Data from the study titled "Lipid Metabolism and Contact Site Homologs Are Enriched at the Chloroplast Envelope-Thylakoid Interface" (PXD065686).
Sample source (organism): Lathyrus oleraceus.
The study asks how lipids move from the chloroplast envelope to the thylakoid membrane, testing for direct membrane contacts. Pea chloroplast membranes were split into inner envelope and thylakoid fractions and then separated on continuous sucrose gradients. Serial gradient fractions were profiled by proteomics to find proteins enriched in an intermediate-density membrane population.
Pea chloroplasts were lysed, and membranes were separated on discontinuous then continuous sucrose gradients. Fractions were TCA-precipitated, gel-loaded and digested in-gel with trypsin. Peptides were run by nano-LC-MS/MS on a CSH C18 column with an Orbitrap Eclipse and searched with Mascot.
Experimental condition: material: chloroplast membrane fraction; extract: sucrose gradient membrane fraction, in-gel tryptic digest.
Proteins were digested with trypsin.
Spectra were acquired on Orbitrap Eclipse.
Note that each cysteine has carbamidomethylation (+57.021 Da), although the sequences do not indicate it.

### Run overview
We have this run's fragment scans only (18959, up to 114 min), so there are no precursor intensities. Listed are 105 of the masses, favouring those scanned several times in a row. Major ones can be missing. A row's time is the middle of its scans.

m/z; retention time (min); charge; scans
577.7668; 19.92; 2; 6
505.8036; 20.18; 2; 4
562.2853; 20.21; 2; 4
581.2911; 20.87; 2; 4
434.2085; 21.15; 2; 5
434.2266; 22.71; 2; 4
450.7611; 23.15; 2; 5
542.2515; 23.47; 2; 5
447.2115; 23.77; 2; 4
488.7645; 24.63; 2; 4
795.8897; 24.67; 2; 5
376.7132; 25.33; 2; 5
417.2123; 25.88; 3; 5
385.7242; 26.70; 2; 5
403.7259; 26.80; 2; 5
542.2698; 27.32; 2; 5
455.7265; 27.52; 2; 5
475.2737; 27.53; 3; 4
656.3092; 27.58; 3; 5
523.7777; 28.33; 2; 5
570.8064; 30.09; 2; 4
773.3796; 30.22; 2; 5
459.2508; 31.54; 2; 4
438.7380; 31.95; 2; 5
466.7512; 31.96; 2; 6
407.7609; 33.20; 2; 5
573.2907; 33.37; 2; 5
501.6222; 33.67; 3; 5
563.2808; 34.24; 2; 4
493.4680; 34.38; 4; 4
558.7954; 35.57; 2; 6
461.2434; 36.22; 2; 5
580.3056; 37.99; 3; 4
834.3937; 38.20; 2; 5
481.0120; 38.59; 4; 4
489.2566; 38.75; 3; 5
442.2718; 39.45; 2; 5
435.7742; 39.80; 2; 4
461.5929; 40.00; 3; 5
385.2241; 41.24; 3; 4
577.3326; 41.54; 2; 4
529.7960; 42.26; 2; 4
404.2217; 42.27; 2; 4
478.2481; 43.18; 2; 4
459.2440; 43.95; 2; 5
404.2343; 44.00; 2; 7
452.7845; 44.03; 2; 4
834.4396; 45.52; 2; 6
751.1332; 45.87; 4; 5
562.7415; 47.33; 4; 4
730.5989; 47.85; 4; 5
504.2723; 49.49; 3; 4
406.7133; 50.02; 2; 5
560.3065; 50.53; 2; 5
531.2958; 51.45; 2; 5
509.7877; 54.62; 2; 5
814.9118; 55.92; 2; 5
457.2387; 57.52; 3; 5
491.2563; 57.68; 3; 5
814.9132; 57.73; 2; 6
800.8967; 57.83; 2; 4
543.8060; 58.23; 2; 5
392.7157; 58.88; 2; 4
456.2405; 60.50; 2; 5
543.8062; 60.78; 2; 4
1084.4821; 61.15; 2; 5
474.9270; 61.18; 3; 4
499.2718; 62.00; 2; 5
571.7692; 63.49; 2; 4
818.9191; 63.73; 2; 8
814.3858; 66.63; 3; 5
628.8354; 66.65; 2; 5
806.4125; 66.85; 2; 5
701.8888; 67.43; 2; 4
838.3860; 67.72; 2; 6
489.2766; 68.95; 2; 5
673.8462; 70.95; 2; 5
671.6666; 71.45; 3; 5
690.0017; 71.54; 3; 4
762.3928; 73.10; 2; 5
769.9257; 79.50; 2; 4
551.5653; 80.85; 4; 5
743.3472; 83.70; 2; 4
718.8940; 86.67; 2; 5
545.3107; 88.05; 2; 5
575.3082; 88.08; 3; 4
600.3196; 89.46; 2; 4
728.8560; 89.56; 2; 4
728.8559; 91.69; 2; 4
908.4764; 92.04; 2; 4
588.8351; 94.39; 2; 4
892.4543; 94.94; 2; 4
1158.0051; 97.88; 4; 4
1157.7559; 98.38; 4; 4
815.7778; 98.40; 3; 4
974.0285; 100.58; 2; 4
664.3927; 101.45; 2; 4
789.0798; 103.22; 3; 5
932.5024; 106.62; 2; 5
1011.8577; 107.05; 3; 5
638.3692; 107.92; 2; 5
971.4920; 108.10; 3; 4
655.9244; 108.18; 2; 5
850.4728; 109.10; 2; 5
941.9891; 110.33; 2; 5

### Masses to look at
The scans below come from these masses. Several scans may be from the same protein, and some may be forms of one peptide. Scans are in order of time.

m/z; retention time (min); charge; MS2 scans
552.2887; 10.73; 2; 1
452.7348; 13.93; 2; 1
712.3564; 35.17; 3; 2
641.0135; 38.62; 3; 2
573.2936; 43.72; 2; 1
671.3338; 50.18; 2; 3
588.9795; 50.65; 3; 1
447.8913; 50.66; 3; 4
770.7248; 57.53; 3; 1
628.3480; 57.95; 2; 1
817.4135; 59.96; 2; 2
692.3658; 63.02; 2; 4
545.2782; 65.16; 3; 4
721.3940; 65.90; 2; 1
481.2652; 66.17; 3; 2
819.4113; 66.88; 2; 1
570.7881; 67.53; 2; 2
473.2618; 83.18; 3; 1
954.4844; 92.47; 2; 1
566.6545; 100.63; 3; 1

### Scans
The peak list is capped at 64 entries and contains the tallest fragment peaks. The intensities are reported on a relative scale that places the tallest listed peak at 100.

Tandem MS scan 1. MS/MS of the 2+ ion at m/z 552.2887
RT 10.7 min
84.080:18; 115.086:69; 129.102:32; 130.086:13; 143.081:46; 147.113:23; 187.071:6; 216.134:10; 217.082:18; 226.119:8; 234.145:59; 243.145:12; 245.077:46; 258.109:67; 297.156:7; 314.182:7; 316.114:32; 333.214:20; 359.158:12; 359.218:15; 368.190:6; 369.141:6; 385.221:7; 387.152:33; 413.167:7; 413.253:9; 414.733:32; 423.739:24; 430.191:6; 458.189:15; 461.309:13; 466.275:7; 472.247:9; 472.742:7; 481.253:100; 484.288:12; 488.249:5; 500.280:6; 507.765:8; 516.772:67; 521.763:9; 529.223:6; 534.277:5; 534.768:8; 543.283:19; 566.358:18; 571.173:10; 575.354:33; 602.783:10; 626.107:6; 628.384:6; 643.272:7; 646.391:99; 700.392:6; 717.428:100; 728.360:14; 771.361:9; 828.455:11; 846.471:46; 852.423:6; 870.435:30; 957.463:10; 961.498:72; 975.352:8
Identified fragments:
- y1, 147.113
- y2, 234.145
- y3, 333.214
- y4, 461.309
- y5, 575.354
- y6, 646.391
- y7, 717.428
- y7++, 359.218
- y8, 846.471
- y8++, 423.739
- y9, 961.498
- y9++, 481.253
- y10++, 516.772
- b2, 143.081
- b3, 258.109
- b4, 387.152
- b5, 458.189
- b6, 529.223
- b7, 643.272
- b8, 771.361
- b9, 870.435
- b10, 957.463
- y1-H2O, 129.102
- y1-NH3, 130.086
- y2-H2O, 216.134
- y6-H2O, 628.384
- y8-H2O, 828.455
- y8-H2O++, 414.733
- y9-H2O++, 472.247
- y9-NH3++, 472.742
- y10-H2O++, 507.765
- b4-H2O, 369.141
- b9-H2O, 852.423
- a2, 115.086
- a4, 359.158
- prec-H2O++, 543.283
- internal AD, 187.071
- internal DE-CO, 217.082
- internal NK, 243.145
- internal DE, 245.077
- internal ANK, 314.182
- internal ADE, 316.114
- internal AANK, 385.221
- internal ANKV, 413.253
- immonium K-NH3, 84.080
Best candidate: AADEAANKVSK (confident, 99%)
From: NAD(P)-binding domain-containing protein (KIW84_075688, A0A9D4ZZT6)

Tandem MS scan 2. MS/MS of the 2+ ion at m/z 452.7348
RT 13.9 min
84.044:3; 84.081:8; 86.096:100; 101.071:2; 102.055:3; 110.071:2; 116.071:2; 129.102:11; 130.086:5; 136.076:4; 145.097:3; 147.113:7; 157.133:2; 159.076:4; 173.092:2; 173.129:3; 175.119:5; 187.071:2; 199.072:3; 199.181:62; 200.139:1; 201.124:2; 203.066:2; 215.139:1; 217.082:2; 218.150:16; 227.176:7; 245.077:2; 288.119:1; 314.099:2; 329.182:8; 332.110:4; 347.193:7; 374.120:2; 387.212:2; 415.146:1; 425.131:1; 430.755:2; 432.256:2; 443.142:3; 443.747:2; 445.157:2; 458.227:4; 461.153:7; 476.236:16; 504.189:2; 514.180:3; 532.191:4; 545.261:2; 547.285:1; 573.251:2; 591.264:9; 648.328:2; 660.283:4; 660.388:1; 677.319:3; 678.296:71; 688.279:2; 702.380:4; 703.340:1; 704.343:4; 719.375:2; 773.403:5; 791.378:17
Identified fragments:
- y1, 147.113
- y2, 218.150
- y3, 347.193
- y4, 476.236
- y5, 591.264
- y6, 678.296
- y7, 791.378
- b2, 227.176
- y1-H2O, 129.102
- y1-NH3, 130.086
- y2-H2O, 200.139
- y2-NH3, 201.124
- y3-H2O, 329.182
- y4-H2O, 458.227
- y5-H2O, 573.251
- y6-H2O, 660.283
- a2, 199.181
- internal SN[Deamidated], 203.066
- internal N[Deamidated]E-CO, 217.082
- internal N[Deamidated]E, 245.077
- internal SN[Deamidated]E-H2O, 314.099
- internal SN[Deamidated]E, 332.110
- internal N[Deamidated]EE, 374.120
- internal N[Deamidated]EEA, 445.157
- internal SN[Deamidated]EE, 461.153
- immonium E-H2O, 84.044
- immonium K-NH3, 84.081
- immonium L/I, 86.096
- immonium E, 102.055
Best candidate: IISN[Deamidated]EEAK (confident, 99%)
From: NAD(P)-binding domain-containing protein (KIW84_075688, A0A9D4ZZT6)

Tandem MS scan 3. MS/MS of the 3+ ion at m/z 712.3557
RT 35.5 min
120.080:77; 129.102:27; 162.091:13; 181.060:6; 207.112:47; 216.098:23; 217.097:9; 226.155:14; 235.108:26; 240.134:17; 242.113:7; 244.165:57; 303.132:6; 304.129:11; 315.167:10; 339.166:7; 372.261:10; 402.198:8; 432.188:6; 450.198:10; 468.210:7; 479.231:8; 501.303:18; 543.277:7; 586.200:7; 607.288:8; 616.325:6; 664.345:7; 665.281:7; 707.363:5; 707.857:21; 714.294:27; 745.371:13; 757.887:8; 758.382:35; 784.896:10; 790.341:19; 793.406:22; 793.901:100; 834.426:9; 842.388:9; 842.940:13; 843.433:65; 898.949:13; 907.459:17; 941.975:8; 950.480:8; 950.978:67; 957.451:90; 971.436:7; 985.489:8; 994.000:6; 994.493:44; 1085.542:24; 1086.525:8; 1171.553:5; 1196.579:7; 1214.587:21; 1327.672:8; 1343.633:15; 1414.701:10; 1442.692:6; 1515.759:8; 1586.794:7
Identified fragments:
- y2, 244.165
- y3, 372.261
- y4, 501.303
- y5, 616.325
- y6, 745.371
- y8, 957.451
- y8++, 479.231
- y9, 1085.542
- y9++, 543.277
- y10, 1214.587
- y11, 1327.672
- y11++, 664.345
- y12, 1414.701
- y12++, 707.857
- y13, 1515.759
- y13++, 758.382
- y14, 1586.794
- y14++, 793.901
- y15++, 843.433
- y16++, 907.459
- y17++, 950.978
- y18++, 994.493
- b2, 235.108
- b4, 450.198
- y1-H2O, 129.102
- y2-H2O, 226.155
- y7-H2O, 842.388
- y10-H2O, 1196.579
- y14-H2O++, 784.896
- y15-H2O++, 834.426
- y16-NH3++, 898.949
- y17-H2O++, 941.975
- y18-H2O++, 985.489
- b2-H2O, 217.097
- b3-H2O, 304.129
- b4-H2O, 432.188
- a2, 207.112
- internal SQ, 216.098
- internal SSQ, 303.132
- internal SQV, 315.167
- internal SSQV, 402.198
- internal PDEDE, 586.200
- internal PDEDEK, 714.294
- immonium F, 120.080
Best candidate: FSSQVATSIQ[Deamidated]KPDEDEKPK (confident, 99%)
From: NAD(P)-binding domain-containing protein (KIW84_075688, A0A9D4ZZT6)

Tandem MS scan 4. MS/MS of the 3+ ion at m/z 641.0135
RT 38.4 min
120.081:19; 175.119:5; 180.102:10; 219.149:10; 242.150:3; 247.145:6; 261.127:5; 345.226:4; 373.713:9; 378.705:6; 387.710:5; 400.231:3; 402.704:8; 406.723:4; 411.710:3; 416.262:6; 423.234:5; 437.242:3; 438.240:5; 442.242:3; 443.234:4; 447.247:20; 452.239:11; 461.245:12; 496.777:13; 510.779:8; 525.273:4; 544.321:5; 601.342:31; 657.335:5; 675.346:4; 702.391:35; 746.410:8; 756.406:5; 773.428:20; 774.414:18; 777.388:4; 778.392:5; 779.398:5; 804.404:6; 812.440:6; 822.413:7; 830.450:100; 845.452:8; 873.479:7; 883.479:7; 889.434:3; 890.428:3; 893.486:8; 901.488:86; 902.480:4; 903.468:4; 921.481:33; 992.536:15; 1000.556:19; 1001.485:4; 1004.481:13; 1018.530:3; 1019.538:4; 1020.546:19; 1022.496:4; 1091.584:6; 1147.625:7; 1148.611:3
Identified fragments:
- y1, 175.119
- y3, 345.226
- y4, 416.262
- y5, 544.321
- y6, 601.342
- y7, 702.391
- y8, 773.428
- y9, 830.450
- y10, 901.488
- y11, 1000.556
- y12, 1147.625
- b3, 400.231
- b6, 675.346
- b7, 774.414
- b7++, 387.710
- b8, 921.481
- b8++, 461.245
- b9, 1020.546
- b9++, 510.779
- b10, 1091.584
- b11, 1148.611
- y9-H2O, 812.440
- y9-H2O++, 406.723
- y10-H2O, 883.479
- y10-H2O++, 442.242
- b6-H2O, 657.335
- b7-H2O, 756.406
- b7-H2O++, 378.705
- b8-H2O, 903.468
- b8-H2O++, 452.239
- a8, 893.486
- internal VF-CO, 219.149
- internal AGI, 242.150
- internal VF, 247.145
- immonium F, 120.081
Best candidate: RKDSSTVFVAGATGQAGIR (confident, 99%)
From: NAD(P)-binding domain-containing protein (KIW84_075688, A0A9D4ZZT6)

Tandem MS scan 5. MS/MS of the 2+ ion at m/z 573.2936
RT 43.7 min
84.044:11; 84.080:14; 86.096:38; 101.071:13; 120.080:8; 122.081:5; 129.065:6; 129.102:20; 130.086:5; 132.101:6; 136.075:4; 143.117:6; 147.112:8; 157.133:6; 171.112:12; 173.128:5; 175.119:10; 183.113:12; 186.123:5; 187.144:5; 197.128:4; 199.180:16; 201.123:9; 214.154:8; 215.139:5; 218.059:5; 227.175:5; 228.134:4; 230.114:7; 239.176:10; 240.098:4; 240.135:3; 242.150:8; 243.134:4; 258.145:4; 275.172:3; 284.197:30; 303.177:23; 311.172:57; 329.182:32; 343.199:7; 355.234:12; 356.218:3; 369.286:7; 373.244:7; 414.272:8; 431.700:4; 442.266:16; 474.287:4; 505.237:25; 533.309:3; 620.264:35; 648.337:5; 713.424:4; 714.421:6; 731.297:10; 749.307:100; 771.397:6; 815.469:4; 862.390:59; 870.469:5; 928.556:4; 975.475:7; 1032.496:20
Identified fragments:
- y1, 175.119
- y3, 303.177
- y5, 505.237
- y6, 620.264
- y7, 749.307
- y8, 862.390
- y8++, 431.700
- y9, 975.475
- y10, 1032.496
- b2, 171.112
- b3, 284.197
- y7-H2O, 731.297
- a2, 143.117
- internal GA-CO, 101.071
- internal GA, 129.065
- internal LI-CO, 199.180
- internal IE-CO, 215.139
- internal LI, 227.175
- internal IE, 243.134
- internal LIE, 356.218
- immonium E-H2O, 84.044
- immonium L/I, 86.096
Best candidate: LGLIEDSDGAR (confident, 99%)
From: arginine--tRNA ligase (KIW84_011219, A0A9D4YNT1)

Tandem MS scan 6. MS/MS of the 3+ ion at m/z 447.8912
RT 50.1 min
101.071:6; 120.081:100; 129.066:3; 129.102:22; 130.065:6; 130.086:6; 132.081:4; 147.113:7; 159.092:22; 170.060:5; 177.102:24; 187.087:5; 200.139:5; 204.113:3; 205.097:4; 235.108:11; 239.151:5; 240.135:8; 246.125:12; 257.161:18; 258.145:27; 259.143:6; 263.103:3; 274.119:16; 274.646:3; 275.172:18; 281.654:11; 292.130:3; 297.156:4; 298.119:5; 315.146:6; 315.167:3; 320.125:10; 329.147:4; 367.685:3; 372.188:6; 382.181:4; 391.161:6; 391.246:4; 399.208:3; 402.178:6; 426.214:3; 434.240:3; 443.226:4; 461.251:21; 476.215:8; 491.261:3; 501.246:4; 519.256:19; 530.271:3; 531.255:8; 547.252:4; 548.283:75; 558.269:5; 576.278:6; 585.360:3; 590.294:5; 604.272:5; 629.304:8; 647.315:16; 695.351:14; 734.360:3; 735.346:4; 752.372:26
Identified fragments:
- y1, 147.113
- y2, 275.172
- y3, 461.251
- y4, 548.283
- y4++, 274.646
- y5, 695.351
- y6, 752.372
- b2, 200.139
- b3, 315.167
- b5, 519.256
- b6, 590.294
- b7, 647.315
- y1-H2O, 129.102
- y1-NH3, 130.086
- y2-H2O, 257.161
- y2-NH3, 258.145
- y4-H2O, 530.271
- y4-NH3, 531.255
- y6-H2O, 734.360
- y6-NH3, 735.346
- y6-H2O++, 367.685
- b3-H2O, 297.156
- b5-H2O, 501.246
- b7-H2O, 629.304
- a5, 491.261
- internal GA, 129.066
- internal FG-CO, 177.102
- internal FG, 205.097
- internal FS, 235.108
- internal SW-CO, 246.125
- internal DF, 263.103
- internal SW, 274.119
- internal GFS, 292.130
- internal WQ, 315.146
- internal DFG, 320.125
- internal DFGA, 391.161
- internal SWQ, 402.178
- immonium Q, 101.071
- immonium F, 120.081
- immonium W, 159.092
Best candidate: AKDFGAGFSWQK (confident, 99%)
From: NAD(P)-binding domain-containing protein (KIW84_075688, A0A9D4ZZT6)

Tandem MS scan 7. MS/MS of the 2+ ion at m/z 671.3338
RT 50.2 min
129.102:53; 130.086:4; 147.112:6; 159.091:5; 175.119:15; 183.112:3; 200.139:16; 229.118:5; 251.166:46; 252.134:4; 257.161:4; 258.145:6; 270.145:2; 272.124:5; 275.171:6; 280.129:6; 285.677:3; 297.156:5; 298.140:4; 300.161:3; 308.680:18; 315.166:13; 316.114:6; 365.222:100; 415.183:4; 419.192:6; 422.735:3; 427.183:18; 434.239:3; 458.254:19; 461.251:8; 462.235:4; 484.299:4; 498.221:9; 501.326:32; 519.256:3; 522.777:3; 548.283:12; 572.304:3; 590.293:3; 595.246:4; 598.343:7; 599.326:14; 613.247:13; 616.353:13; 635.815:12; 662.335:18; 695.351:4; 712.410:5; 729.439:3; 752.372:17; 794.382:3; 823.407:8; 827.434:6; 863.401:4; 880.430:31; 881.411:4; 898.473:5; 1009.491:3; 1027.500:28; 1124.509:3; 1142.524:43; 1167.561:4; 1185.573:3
The same neutral mass as scan 6, in a different charge state and at about the same time. Shared peaks include that scan's b5, b6, y1, y2, y3, y4, y5 and y6.
Identified fragments:
- y1, 147.112
- y2, 275.171
- y3, 461.251
- y4, 548.283
- y5, 695.351
- y6, 752.372
- y7, 823.407
- y8, 880.430
- y9, 1027.500
- y10, 1142.524
- y11++, 635.815
- b2, 200.139
- b3, 315.166
- b4, 462.235
- b5, 519.256
- b6, 590.293
- b8, 794.382
- b9, 881.411
- y1-H2O, 129.102
- y1-NH3, 130.086
- y2-H2O, 257.161
- y2-NH3, 258.145
- y9-H2O, 1009.491
- y10-H2O, 1124.509
- b2-NH3, 183.112
- b3-H2O, 297.156
- b3-NH3, 298.140
- b9-H2O, 863.401
- a4, 434.239
- immonium W, 159.091
Best candidate: AKDFGAGFSWQK (confident, 99%)
From: NAD(P)-binding domain-containing protein (KIW84_075688, A0A9D4ZZT6)

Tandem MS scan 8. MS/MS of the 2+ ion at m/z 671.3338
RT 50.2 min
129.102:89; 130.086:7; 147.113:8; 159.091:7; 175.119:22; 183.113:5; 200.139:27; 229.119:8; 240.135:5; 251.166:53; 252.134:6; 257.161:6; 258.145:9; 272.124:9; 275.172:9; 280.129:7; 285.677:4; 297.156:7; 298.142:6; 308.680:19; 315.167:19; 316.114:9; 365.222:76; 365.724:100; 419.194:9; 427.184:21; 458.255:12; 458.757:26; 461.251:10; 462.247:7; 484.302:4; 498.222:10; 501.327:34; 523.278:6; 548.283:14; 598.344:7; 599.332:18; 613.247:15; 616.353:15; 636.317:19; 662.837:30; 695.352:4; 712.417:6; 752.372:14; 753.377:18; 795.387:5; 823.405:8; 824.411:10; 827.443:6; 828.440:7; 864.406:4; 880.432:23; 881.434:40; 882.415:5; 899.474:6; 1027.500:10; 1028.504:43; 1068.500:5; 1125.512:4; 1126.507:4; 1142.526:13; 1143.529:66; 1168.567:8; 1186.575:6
Same precursor as scan 7 and at about the same time. Shared peaks include that scan's y3, y4, y5, y6, y7, y8, y9 and y10.
Identified fragments:
- y1, 147.113
- y2, 275.172
- y3, 461.251
- y4, 548.283
- y5, 695.352
- y6, 752.372
- y7, 823.405
- y8, 880.432
- y9, 1027.500
- y10, 1142.526
- b2, 200.139
- b3, 315.167
- y1-H2O, 129.102
- y1-NH3, 130.086
- y2-H2O, 257.161
- y2-NH3, 258.145
- b2-NH3, 183.113
- b3-H2O, 297.156
- b3-NH3, 298.142
- immonium W, 159.091
Best candidate: AKDFGAGFSWQK (confident, 99%)
From: NAD(P)-binding domain-containing protein (KIW84_075688, A0A9D4ZZT6)

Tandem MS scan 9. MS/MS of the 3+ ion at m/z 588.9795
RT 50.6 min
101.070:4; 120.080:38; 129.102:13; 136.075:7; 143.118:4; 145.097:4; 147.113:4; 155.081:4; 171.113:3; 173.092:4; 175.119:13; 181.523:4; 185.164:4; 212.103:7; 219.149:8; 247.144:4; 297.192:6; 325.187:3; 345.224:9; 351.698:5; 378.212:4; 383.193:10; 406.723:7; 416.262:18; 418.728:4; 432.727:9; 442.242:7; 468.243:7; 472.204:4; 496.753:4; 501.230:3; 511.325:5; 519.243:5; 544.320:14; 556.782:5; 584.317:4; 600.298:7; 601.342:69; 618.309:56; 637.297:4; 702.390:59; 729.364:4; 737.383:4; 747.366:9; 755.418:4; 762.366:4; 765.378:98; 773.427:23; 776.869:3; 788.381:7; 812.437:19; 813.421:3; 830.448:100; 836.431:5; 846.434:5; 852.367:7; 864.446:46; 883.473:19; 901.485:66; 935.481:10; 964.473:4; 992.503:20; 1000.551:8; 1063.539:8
Against scan 4, this peptide measures about 156.10 Da lighter. The peaks in common include that scan's y4, y5, y6, y7, y8, y9, y10 and y11. Moved by the same mass, divided by the ion's charge: that scan's b6 to 519.243 (b5 here), b7 to 618.309 (b6 here), b8 to 765.378 (b7 here), b8++ to 383.193 (b7++ here), b9 to 864.446 (b8 here).
Identified fragments:
- y1, 175.119
- y3, 345.224
- y4, 416.262
- y5, 544.320
- y6, 601.342
- y7, 702.390
- y7++, 351.698
- y8, 773.427
- y9, 830.448
- y10, 901.485
- y11, 1000.551
- b5, 519.243
- b6, 618.309
- b7, 765.378
- b7++, 383.193
- b8, 864.446
- b8++, 432.727
- b9, 935.481
- b9++, 468.243
- b10, 992.503
- b10++, 496.753
- b11, 1063.539
- y6-NH3, 584.317
- y8-H2O, 755.418
- y8-H2O++, 378.212
- y9-H2O, 812.437
- y9-NH3, 813.421
- y9-H2O++, 406.723
- y10-H2O, 883.473
- y10-H2O++, 442.242
- b5-H2O, 501.230
- b6-H2O, 600.298
- b7-H2O, 747.366
- b8-H2O, 846.434
- a7, 737.383
- internal VA-CO, 143.118
- internal AT-CO, 145.097
- internal AT-H2O, 155.081
- internal VA, 171.113
- internal AT, 173.092
- internal VF-CO, 219.149
- internal VF, 247.144
- immonium Q, 101.070
- immonium F, 120.080
Best candidate: KDSSTVFVAGATGQAGIR (confident, 99%)
From: NAD(P)-binding domain-containing protein (KIW84_075688, A0A9D4ZZT6)

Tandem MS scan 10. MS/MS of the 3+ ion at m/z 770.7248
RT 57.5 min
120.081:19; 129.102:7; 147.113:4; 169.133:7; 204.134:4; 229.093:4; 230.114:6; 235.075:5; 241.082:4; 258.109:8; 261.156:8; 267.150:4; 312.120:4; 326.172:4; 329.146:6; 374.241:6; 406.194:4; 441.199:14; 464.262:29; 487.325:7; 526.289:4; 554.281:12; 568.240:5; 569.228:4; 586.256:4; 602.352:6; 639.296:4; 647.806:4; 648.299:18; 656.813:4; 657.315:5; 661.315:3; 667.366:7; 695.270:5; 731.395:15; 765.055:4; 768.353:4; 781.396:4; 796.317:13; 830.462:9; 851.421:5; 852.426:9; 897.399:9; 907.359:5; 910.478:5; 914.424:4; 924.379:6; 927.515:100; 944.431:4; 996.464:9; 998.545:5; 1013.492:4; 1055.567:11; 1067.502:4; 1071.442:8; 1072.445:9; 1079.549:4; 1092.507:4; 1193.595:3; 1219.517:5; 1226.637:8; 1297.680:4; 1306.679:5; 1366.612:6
Identified fragments:
- y1, 147.113
- y2, 261.156
- y3, 374.241
- y4, 487.325
- y5, 602.352
- y6, 731.395
- y7, 830.462
- y8, 927.515
- y8++, 464.262
- y9, 998.545
- y10, 1055.567
- y12, 1226.637
- y13, 1297.680
- b2, 258.109
- b3, 329.146
- b8, 914.424
- b9, 1013.492
- b13++, 656.813
- y1-H2O, 129.102
- b2-NH3, 241.082
- b3-NH3, 312.120
- b5-H2O, 568.240
- b7-NH3, 768.353
- b8-NH3, 897.399
- b9-NH3, 996.464
- b10-NH3, 1067.502
- b13-H2O++, 647.806
- b13-NH3++, 648.299
- a2, 230.114
- prec-NH3+++, 765.055
- internal GNG, 229.093
- internal PVE, 326.172
- internal PVED, 441.199
- internal PVEDI, 554.281
- internal PVEDIL, 667.366
- b13++ iso1, 657.315
Best candidate: QEAQEKAEVAGNGAPVEDILNK (confident, 99%)
From: NAD(P)-binding domain-containing protein (KIW84_075688, A0A9D4ZZT6)
Likely interfering peptide: IEKDENSQFFFQTCESDGK, charge 3, m/z 770.34; its peaks: y2 204.134, y4 406.194, y6 695.270, y7 796.317, y8 924.379, b8 944.431, y9 1071.442

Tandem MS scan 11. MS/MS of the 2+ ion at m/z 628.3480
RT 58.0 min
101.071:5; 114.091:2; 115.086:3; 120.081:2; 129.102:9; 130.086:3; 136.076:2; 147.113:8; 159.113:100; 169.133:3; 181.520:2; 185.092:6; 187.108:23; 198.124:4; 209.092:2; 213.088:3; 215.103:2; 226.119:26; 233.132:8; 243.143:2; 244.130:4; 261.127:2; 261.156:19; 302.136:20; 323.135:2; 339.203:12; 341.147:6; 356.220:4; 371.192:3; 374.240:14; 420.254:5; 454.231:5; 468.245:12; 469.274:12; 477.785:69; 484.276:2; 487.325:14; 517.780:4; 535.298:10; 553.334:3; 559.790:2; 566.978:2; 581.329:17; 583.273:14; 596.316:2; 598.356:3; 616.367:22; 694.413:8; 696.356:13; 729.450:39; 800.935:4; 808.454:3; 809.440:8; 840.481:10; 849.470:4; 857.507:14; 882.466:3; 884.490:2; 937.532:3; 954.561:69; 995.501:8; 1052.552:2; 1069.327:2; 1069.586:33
Identified fragments:
- y1, 147.113
- y2, 261.156
- y3, 374.240
- y4, 487.325
- y5, 616.367
- y6, 729.450
- y7, 857.507
- y8, 954.561
- y8++, 477.785
- y9, 1069.586
- y9++, 535.298
- b2, 187.108
- b3, 302.136
- y1-H2O, 129.102
- y1-NH3, 130.086
- y2-NH3, 244.130
- y5-H2O, 598.356
- y6-H2O++, 356.220
- y7-NH3, 840.481
- y7-H2O++, 420.254
- y8-NH3, 937.532
- y8-NH3++, 469.274
- a2, 159.113
- internal DP-CO, 185.092
- internal PQ-CO, 198.124
- internal DP, 213.088
- internal VD, 215.103
- internal PQ, 226.119
- internal PQL, 339.203
- internal DPQ, 341.147
- internal QLE, 371.192
- internal DPQL, 454.231
- internal PQLE, 468.245
- internal QLEI, 484.276
- internal PQLEI, 581.329
- internal PQLEII, 694.413
- immonium Q, 101.071
Best candidate: SVDPQLEIINK (confident, 99%)
From: D-glycerate 3-kinase, chloroplastic (KIW84_058247, A0A9D4X5U6)

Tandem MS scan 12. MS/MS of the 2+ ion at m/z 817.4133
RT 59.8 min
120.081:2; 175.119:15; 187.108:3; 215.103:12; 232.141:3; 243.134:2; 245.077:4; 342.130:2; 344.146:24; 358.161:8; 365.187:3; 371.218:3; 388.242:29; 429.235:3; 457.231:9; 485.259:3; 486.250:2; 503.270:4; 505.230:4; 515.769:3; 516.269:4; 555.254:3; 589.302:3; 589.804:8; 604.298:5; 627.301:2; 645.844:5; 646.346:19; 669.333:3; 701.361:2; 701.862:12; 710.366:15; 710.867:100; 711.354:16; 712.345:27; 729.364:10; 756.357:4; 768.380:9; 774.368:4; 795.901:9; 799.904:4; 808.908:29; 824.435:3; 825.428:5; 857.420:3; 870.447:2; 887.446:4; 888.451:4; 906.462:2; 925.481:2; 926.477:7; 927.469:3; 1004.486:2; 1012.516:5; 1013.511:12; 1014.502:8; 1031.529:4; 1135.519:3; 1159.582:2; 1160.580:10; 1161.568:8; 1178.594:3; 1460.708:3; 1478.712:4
Identified fragments:
- y1, 175.119
- y3, 388.242
- y4, 503.270
- y6, 729.364
- y9++, 515.769
- y10++, 589.302
- y11++, 645.844
- y12++, 710.366
- b2, 215.103
- b3, 344.146
- b4, 457.231
- b5, 604.298
- y3-NH3, 371.218
- y4-H2O, 485.259
- y6-H2O, 711.354
- y6-NH3, 712.345
- y7-H2O, 824.435
- y7-NH3, 825.428
- y8-H2O, 925.481
- y8-NH3, 926.477
- y9-H2O, 1012.516
- y9-NH3, 1013.511
- y10-H2O, 1159.582
- y10-NH3, 1160.580
- y12-H2O++, 701.361
- b7-H2O, 774.368
- b8-H2O, 887.446
- a2, 187.108
- a4, 429.235
- prec-NH3++, 808.908
- internal EL, 243.134
- internal DE, 245.077
- internal PED, 342.130
- internal DEL, 358.161
- internal DELF, 505.230
- internal PEDGR, 555.254
- immonium F, 120.081
- b8-H2O iso1, 888.451
Best candidate: VDELFSTIPEDGRR (confident, 99%)
From: NAD(P)-binding domain-containing protein (KIW84_075688, A0A9D4ZZT6)

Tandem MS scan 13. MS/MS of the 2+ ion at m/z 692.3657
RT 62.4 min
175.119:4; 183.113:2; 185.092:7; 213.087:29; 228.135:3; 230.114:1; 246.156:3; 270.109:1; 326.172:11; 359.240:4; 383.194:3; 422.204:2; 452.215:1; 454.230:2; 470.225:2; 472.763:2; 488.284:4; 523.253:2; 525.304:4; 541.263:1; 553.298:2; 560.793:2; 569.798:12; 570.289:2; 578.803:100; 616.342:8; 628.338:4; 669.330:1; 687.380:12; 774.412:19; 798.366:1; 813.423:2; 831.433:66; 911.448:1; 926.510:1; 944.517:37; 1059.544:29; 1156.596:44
Identified fragments:
- y1, 175.119
- y2, 246.156
- y3, 359.240
- y4, 488.284
- y5, 616.342
- y6, 687.380
- y7, 774.412
- y8, 831.433
- y9, 944.517
- y9++, 472.763
- y10, 1059.544
- y11, 1156.596
- y11++, 578.803
- y12++, 628.338
- b3, 228.135
- b6, 553.298
- y8-H2O, 813.423
- y9-H2O, 926.510
- y11-H2O++, 569.798
- y11-NH3++, 570.289
- b5-H2O, 422.204
- a6, 525.304
- internal PD-CO, 185.092
- internal PD, 213.087
- internal PDL, 326.172
- internal PDLG, 383.194
- internal PDLGS, 470.225
- internal PDLGSA, 541.263
Best candidate: AGVPDLGSAQELAR (confident, 99%)
From: NAD(P)-binding domain-containing protein (KIW84_075688, A0A9D4ZZT6)

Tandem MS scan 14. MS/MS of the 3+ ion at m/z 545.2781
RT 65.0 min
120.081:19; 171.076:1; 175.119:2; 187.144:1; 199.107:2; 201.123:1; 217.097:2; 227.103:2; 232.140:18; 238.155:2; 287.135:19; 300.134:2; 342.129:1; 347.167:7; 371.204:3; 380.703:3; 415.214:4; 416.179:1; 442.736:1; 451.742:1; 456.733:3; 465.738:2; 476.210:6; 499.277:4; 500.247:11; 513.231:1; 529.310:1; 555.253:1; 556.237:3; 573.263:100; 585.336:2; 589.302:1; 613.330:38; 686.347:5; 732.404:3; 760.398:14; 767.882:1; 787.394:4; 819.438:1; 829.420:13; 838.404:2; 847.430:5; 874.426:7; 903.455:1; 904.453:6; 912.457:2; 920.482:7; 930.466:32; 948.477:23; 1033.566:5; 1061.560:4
Identified fragments:
- y1, 175.119
- y2, 232.140
- y3, 347.167
- y4, 476.210
- y5, 573.263
- y5++, 287.135
- y6, 686.347
- y7, 787.394
- y8, 874.426
- b3, 371.204
- b4, 500.247
- b5, 613.330
- b6, 760.398
- b6++, 380.703
- b7, 847.430
- b8, 948.477
- b9, 1061.560
- y5-H2O, 555.253
- y5-NH3, 556.237
- b2-NH3++, 120.081
- b7-H2O, 829.420
- b7-H2O++, 415.214
- b8-H2O, 930.466
- b8-H2O++, 465.738
- a5, 585.336
- a6, 732.404
- a7, 819.438
- a8, 920.482
- a9, 1033.566
- internal PE-CO, 199.107
- internal PE, 227.103
- internal PED, 342.129
Best candidate: RVDELFSTIPEDGR (confident, 99%)
From: NAD(P)-binding domain-containing protein (KIW84_075688, A0A9D4ZZT6)

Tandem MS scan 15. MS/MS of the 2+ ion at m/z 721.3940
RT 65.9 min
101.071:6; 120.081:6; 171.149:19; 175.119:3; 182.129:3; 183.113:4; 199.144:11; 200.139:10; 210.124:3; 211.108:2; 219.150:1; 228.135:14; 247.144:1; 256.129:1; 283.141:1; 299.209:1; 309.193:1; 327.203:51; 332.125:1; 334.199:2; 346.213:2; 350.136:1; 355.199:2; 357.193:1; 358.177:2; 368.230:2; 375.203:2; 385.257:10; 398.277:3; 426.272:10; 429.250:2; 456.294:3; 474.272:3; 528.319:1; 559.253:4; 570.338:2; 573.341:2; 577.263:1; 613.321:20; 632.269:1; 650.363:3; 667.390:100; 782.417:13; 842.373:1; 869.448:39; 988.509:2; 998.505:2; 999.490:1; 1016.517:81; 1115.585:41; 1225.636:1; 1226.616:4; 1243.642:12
Identified fragments:
- y1, 175.119
- y3, 385.257
- y4, 456.294
- y5, 570.338
- y6, 667.390
- y6++, 334.199
- y7, 782.417
- y8, 869.448
- y9, 1016.517
- y10, 1115.585
- y11, 1243.642
- b2, 199.144
- b3, 327.203
- b4, 426.272
- b5, 573.341
- y3-NH3, 368.230
- y6-NH3, 650.363
- y9-H2O, 998.505
- y9-NH3, 999.490
- y11-H2O, 1225.636
- y11-NH3, 1226.616
- y11-H2O++, 613.321
- b3-H2O, 309.193
- a2, 171.149
- a3, 299.209
- a4, 398.277
- internal VQ-CO, 200.139
- internal VF-CO, 219.150
- internal VQ, 228.135
- internal VF, 247.144
- internal PNA, 283.141
- internal FSD-H2O, 332.125
- internal FSD, 350.136
- internal QVF, 375.203
- internal VQVF, 474.272
- immonium Q, 101.071
- immonium F, 120.081
Best candidate: VVQVFSDPNAPLR (confident, 99%)
From: NAD(P)-binding domain-containing protein (KIW84_075688, A0A9D4ZZT6)

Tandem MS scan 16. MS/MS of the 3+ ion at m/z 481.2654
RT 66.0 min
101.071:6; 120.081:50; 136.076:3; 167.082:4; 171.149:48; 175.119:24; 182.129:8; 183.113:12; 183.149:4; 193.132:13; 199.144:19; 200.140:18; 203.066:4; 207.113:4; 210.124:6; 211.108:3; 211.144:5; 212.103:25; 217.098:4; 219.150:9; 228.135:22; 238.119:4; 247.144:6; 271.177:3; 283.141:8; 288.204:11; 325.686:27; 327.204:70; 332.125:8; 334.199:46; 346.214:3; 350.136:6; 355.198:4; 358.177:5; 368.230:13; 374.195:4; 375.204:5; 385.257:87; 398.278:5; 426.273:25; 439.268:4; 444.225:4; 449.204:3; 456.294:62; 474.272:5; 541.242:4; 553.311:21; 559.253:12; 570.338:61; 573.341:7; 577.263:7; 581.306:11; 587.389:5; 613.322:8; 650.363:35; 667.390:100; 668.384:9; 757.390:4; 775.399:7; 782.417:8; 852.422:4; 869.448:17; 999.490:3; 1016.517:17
The same neutral mass as scan 15, in a different charge state and at about the same time. Shared peaks include that scan's y3, y4, y5, y6, y6++, y7, y8 and y9.
Identified fragments:
- y1, 175.119
- y2, 288.204
- y3, 385.257
- y3++, 193.132
- y4, 456.294
- y5, 570.338
- y6, 667.390
- y6++, 334.199
- y7, 782.417
- y8, 869.448
- y9, 1016.517
- b2, 199.144
- b3, 327.204
- b4, 426.273
- b5, 573.341
- b7, 775.399
- y2-NH3, 271.177
- y3-NH3, 368.230
- y4-NH3, 439.268
- y5-NH3, 553.311
- y6-NH3, 650.363
- y6-NH3++, 325.686
- y8-NH3, 852.422
- y9-NH3, 999.490
- y11-H2O++, 613.322
- b7-H2O, 757.390
- a2, 171.149
- a4, 398.278
- internal PL-CO, 183.149
- internal VQ-CO, 200.140
- internal SD, 203.066
- internal PL, 211.144
- internal PN, 212.103
- internal VF-CO, 219.150
- internal VQ, 228.135
- internal VF, 247.144
- internal PNA, 283.141
- internal FSD-H2O, 332.125
- internal FSD, 350.136
- internal QVF, 375.204
- internal VFSD, 449.204
- internal VQVF, 474.272
- immonium Q, 101.071
- immonium F, 120.081
Best candidate: VVQVFSDPNAPLR (confident, 99%)
From: NAD(P)-binding domain-containing protein (KIW84_075688, A0A9D4ZZT6)

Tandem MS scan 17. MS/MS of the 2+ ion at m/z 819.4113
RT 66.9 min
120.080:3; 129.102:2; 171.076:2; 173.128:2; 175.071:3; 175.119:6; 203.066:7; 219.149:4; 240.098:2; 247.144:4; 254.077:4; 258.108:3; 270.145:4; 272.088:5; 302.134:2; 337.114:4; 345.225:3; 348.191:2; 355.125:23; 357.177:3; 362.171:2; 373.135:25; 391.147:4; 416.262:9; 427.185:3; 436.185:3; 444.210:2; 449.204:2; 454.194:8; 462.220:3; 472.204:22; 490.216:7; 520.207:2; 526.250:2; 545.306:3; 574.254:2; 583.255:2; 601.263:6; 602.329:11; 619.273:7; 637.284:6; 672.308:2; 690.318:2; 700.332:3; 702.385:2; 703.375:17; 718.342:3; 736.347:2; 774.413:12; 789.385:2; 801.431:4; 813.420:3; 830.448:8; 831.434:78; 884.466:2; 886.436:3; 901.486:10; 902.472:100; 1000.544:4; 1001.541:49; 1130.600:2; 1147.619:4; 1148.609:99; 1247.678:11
Relative to scan 9, the neutral mass is about 127.11 Da lighter. The peaks in common include scan 9's y1, y3 and y4.
Identified fragments:
- y1, 175.119
- y3, 345.225
- y4, 416.262
- y5, 545.306
- y6, 602.329
- y7, 703.375
- y8, 774.413
- y9, 831.434
- y10, 902.472
- y11, 1001.541
- y12, 1148.609
- y13, 1247.678
- b2, 203.066
- b4, 391.147
- b5, 490.216
- b6, 637.284
- b7, 736.347
- y9-H2O, 813.420
- y10-H2O, 884.466
- y12-H2O, 1130.600
- b3-H2O, 272.088
- b4-H2O, 373.135
- b5-H2O, 472.204
- b6-H2O, 619.273
- b7-H2O, 718.342
- b8-H2O, 789.385
- a2, 175.071
- a5, 462.220
- internal VF-CO, 219.149
- internal VF, 247.144
- internal GQ[Deamidated]A, 258.108
- internal TVF, 348.191
- immonium F, 120.080
Best candidate: DSSTVFVAGATGQ[Deamidated]AGIR (confident, 99%)
From: NAD(P)-binding domain-containing protein (KIW84_075688, A0A9D4ZZT6)

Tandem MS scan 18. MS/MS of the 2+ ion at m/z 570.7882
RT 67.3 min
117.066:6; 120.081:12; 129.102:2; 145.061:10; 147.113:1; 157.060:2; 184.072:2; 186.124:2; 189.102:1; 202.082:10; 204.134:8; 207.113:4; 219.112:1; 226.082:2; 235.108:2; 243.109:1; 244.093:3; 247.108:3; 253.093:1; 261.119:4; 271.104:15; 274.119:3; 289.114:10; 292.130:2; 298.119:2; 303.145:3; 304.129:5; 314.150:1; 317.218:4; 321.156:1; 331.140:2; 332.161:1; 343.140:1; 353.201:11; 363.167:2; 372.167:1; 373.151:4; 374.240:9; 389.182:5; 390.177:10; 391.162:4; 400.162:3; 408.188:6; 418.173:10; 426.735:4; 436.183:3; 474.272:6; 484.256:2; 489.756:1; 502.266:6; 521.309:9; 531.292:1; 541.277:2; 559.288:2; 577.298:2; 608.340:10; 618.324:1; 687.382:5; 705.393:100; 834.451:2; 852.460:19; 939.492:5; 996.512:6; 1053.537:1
Identified fragments:
- y1, 147.113
- y2, 204.134
- y3, 317.218
- y4, 374.240
- y5, 521.309
- y6, 608.340
- y7, 705.393
- y7++, 353.201
- y8, 852.460
- y8++, 426.735
- y9, 939.492
- y10, 996.512
- y11, 1053.537
- b2, 145.061
- b3, 202.082
- b4, 289.114
- b5, 436.183
- y1-H2O, 129.102
- y2-H2O, 186.124
- y7-H2O, 687.382
- y8-H2O, 834.451
- y10-H2O++, 489.756
- b3-H2O, 184.072
- b4-H2O, 271.104
- b5-H2O, 418.173
- a2, 117.066
- a4, 261.119
- a5, 408.188
- internal SF-CO, 207.113
- internal SF, 235.108
- internal GSF-H2O, 274.119
- internal GSF, 292.130
- internal SFP-H2O, 314.150
- internal SFP, 332.161
- internal GSFP, 389.182
- internal PSFGL, 502.266
- internal PSFGLG, 559.288
- immonium F, 120.081
Best candidate: SGGSFPSFGLGK (confident, 99%)
From: NAD(P)-binding domain-containing protein (KIW84_075688, A0A9D4ZZT6)

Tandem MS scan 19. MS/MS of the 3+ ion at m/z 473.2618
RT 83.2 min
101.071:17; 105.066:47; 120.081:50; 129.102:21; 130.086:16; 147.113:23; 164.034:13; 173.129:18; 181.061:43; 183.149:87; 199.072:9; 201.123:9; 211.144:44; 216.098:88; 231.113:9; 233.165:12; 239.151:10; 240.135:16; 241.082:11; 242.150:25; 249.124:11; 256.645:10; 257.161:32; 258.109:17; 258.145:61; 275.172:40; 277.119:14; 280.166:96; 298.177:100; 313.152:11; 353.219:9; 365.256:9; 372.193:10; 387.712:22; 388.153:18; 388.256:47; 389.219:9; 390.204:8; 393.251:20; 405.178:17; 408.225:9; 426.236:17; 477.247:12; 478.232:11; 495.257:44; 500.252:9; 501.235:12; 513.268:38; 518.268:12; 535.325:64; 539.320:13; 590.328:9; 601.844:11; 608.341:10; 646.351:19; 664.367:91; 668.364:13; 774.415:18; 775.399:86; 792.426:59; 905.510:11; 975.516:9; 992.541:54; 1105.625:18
Identified fragments:
- y1, 147.113
- y2, 275.172
- y3, 388.256
- y4, 535.325
- y5, 664.367
- y6, 792.426
- y7, 905.510
- y8, 992.541
- y9, 1105.625
- y10++, 601.844
- b2, 216.098
- b3, 313.152
- b4, 426.236
- b5, 513.268
- y1-H2O, 129.102
- y1-NH3, 130.086
- y2-H2O, 257.161
- y2-NH3, 258.145
- y5-H2O, 646.351
- y6-H2O, 774.415
- y6-NH3, 775.399
- y6-H2O++, 387.712
- y8-NH3, 975.516
- b2-NH3, 199.072
- b4-H2O, 408.225
- b5-H2O, 495.257
- b6-H2O, 608.341
- internal LS-CO, 173.129
- internal PL-CO, 183.149
- internal LS, 201.123
- internal PL, 211.144
- internal IQ, 242.150
- internal EF-CO, 249.124
- internal QE, 258.109
- internal EF, 277.119
- internal PLS-H2O, 280.166
- internal PLS, 298.177
- internal EFL-H2O, 372.193
- internal FLQ, 389.219
- internal EFL, 390.204
- internal QEF, 405.178
- internal PLSIQ, 539.320
- internal PLSIQE, 668.364
- immonium Q, 101.071
- immonium F, 120.081
Best candidate: SQPLSIQEFLQK (confident, 99%)
From: NAD(P)-binding domain-containing protein (KIW84_075688, A0A9D4ZZT6)

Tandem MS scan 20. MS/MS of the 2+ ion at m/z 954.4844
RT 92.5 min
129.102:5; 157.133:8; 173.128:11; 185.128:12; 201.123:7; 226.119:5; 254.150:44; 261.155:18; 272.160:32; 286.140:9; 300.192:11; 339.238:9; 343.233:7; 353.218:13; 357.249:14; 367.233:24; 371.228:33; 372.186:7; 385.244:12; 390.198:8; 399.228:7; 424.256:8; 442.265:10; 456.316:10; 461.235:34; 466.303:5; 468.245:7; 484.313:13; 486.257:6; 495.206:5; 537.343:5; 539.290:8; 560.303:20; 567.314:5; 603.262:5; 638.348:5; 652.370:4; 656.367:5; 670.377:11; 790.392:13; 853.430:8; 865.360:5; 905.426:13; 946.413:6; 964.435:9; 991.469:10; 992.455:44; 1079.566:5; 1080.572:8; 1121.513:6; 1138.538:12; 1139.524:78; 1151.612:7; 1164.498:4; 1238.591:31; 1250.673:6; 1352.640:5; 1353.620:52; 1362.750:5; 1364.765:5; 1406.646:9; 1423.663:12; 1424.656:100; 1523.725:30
Identified fragments:
- y2, 261.155
- y3, 390.198
- y4, 461.235
- y5, 560.303
- y7, 790.392
- y8, 905.426
- y9, 992.455
- y10, 1139.524
- y11, 1238.591
- y12, 1353.620
- y13, 1424.656
- y14, 1523.725
- b2, 185.128
- b3, 272.160
- b4, 385.244
- b5, 484.313
- b7, 670.377
- y1-H2O, 129.102
- y3-H2O, 372.186
- y10-H2O, 1121.513
- y13-H2O, 1406.646
- b3-H2O, 254.150
- b4-H2O, 367.233
- b5-H2O, 466.303
- b6-H2O, 537.343
- b7-H2O, 652.370
- a2, 157.133
- a4, 357.249
- a5, 456.316
- internal SL-CO, 173.128
- internal SL, 201.123
- internal VAD, 286.140
- internal SLV, 300.192
- internal ASLV, 371.228
Best candidate: IASLVADVFSN[Deamidated]TEVAENK (confident, 99%)
From: NAD(P)-binding domain-containing protein (KIW84_075688, A0A9D4ZZT6)

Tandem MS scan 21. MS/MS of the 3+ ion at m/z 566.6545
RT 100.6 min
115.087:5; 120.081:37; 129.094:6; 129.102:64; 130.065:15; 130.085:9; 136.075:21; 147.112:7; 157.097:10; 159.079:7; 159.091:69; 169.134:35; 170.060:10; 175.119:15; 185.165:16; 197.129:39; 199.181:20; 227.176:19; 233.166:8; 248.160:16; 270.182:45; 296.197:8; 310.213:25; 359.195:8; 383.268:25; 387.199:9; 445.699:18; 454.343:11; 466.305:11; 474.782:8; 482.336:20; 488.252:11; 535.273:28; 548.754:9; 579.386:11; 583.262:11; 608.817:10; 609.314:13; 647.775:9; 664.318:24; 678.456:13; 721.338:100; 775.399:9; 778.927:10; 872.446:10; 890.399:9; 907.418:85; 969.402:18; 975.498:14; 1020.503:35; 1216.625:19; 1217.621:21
Identified fragments:
- y1, 147.112
- y2, 248.160
- y5, 535.273
- y6, 664.318
- y7, 721.338
- y8, 907.418
- y9, 1020.503
- y11, 1216.625
- y11++, 608.817
- b2, 157.097
- b3, 270.182
- b4, 383.268
- b5, 482.336
- b6, 579.386
- b7, 678.456
- y1-NH3, 130.085
- y3-H2O, 359.195
- y8-NH3, 890.399
- y8-NH3++, 445.699
- a2, 129.102
- a5, 454.343
- internal GT, 159.079
- internal VP-CO, 169.134
- internal VP, 197.129
- internal LL-CO, 199.181
- internal LL, 227.176
- internal VPV, 296.197
- internal LVP, 310.213
- immonium W, 159.091
- y11++ iso1, 609.314
- y11 iso1, 1217.621
Best candidate: GVLLVPVIWGEGTETK (confident, 99%)
From: Protein LOW PSII ACCUMULATION 1 (KIW84_030999, A0A9D5B016)

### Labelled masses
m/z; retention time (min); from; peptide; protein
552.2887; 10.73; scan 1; AADEAANKVSK; NAD(P)-binding domain-containing protein (A0A9D4ZZT6)
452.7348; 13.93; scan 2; IISN[Deamidated]EEAK; NAD(P)-binding domain-containing protein (A0A9D4ZZT6)
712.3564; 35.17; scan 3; FSSQVATSIQ[Deamidated]KPDEDEKPK; NAD(P)-binding domain-containing protein (A0A9D4ZZT6)
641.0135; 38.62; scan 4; RKDSSTVFVAGATGQAGIR; NAD(P)-binding domain-containing protein (A0A9D4ZZT6)
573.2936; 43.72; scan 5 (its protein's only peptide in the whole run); LGLIEDSDGAR; arginine--tRNA ligase (A0A9D4YNT1) (rests on one peptide)
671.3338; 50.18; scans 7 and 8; AKDFGAGFSWQK; NAD(P)-binding domain-containing protein (A0A9D4ZZT6)
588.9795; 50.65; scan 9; KDSSTVFVAGATGQAGIR; NAD(P)-binding domain-containing protein (A0A9D4ZZT6)
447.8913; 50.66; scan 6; AKDFGAGFSWQK; NAD(P)-binding domain-containing protein (A0A9D4ZZT6)
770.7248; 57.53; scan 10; QEAQEKAEVAGNGAPVEDILNK; NAD(P)-binding domain-containing protein (A0A9D4ZZT6)
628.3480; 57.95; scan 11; SVDPQLEIINK; D-glycerate 3-kinase, chloroplastic (A0A9D4X5U6)
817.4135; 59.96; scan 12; VDELFSTIPEDGRR; NAD(P)-binding domain-containing protein (A0A9D4ZZT6)
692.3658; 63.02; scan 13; AGVPDLGSAQELAR; NAD(P)-binding domain-containing protein (A0A9D4ZZT6)
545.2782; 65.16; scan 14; RVDELFSTIPEDGR; NAD(P)-binding domain-containing protein (A0A9D4ZZT6)
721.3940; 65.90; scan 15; VVQVFSDPNAPLR; NAD(P)-binding domain-containing protein (A0A9D4ZZT6)
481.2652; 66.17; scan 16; VVQVFSDPNAPLR; NAD(P)-binding domain-containing protein (A0A9D4ZZT6)
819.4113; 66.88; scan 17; DSSTVFVAGATGQ[Deamidated]AGIR; NAD(P)-binding domain-containing protein (A0A9D4ZZT6)
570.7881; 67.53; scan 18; SGGSFPSFGLGK; NAD(P)-binding domain-containing protein (A0A9D4ZZT6)
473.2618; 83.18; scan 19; SQPLSIQEFLQK; NAD(P)-binding domain-containing protein (A0A9D4ZZT6)
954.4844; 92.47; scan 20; IASLVADVFSN[Deamidated]TEVAENK; NAD(P)-binding domain-containing protein (A0A9D4ZZT6)
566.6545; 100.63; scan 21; GVLLVPVIWGEGTETK; Protein LOW PSII ACCUMULATION 1 (A0A9D5B016)

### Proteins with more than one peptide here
- Scans 1, 2, 3, 4, 6, 7, 8, 9, 10, 12, 13, 14, 15, 16, 17, 18, 19 and 20: 15 peptides of NAD(P)-binding domain-containing protein (KIW84_075688, A0A9D4ZZT6). These scans cover residues 39-50, 105-123, 137-150, 157-164, 254-265, 312-357 and 375-438 of its 503 residues.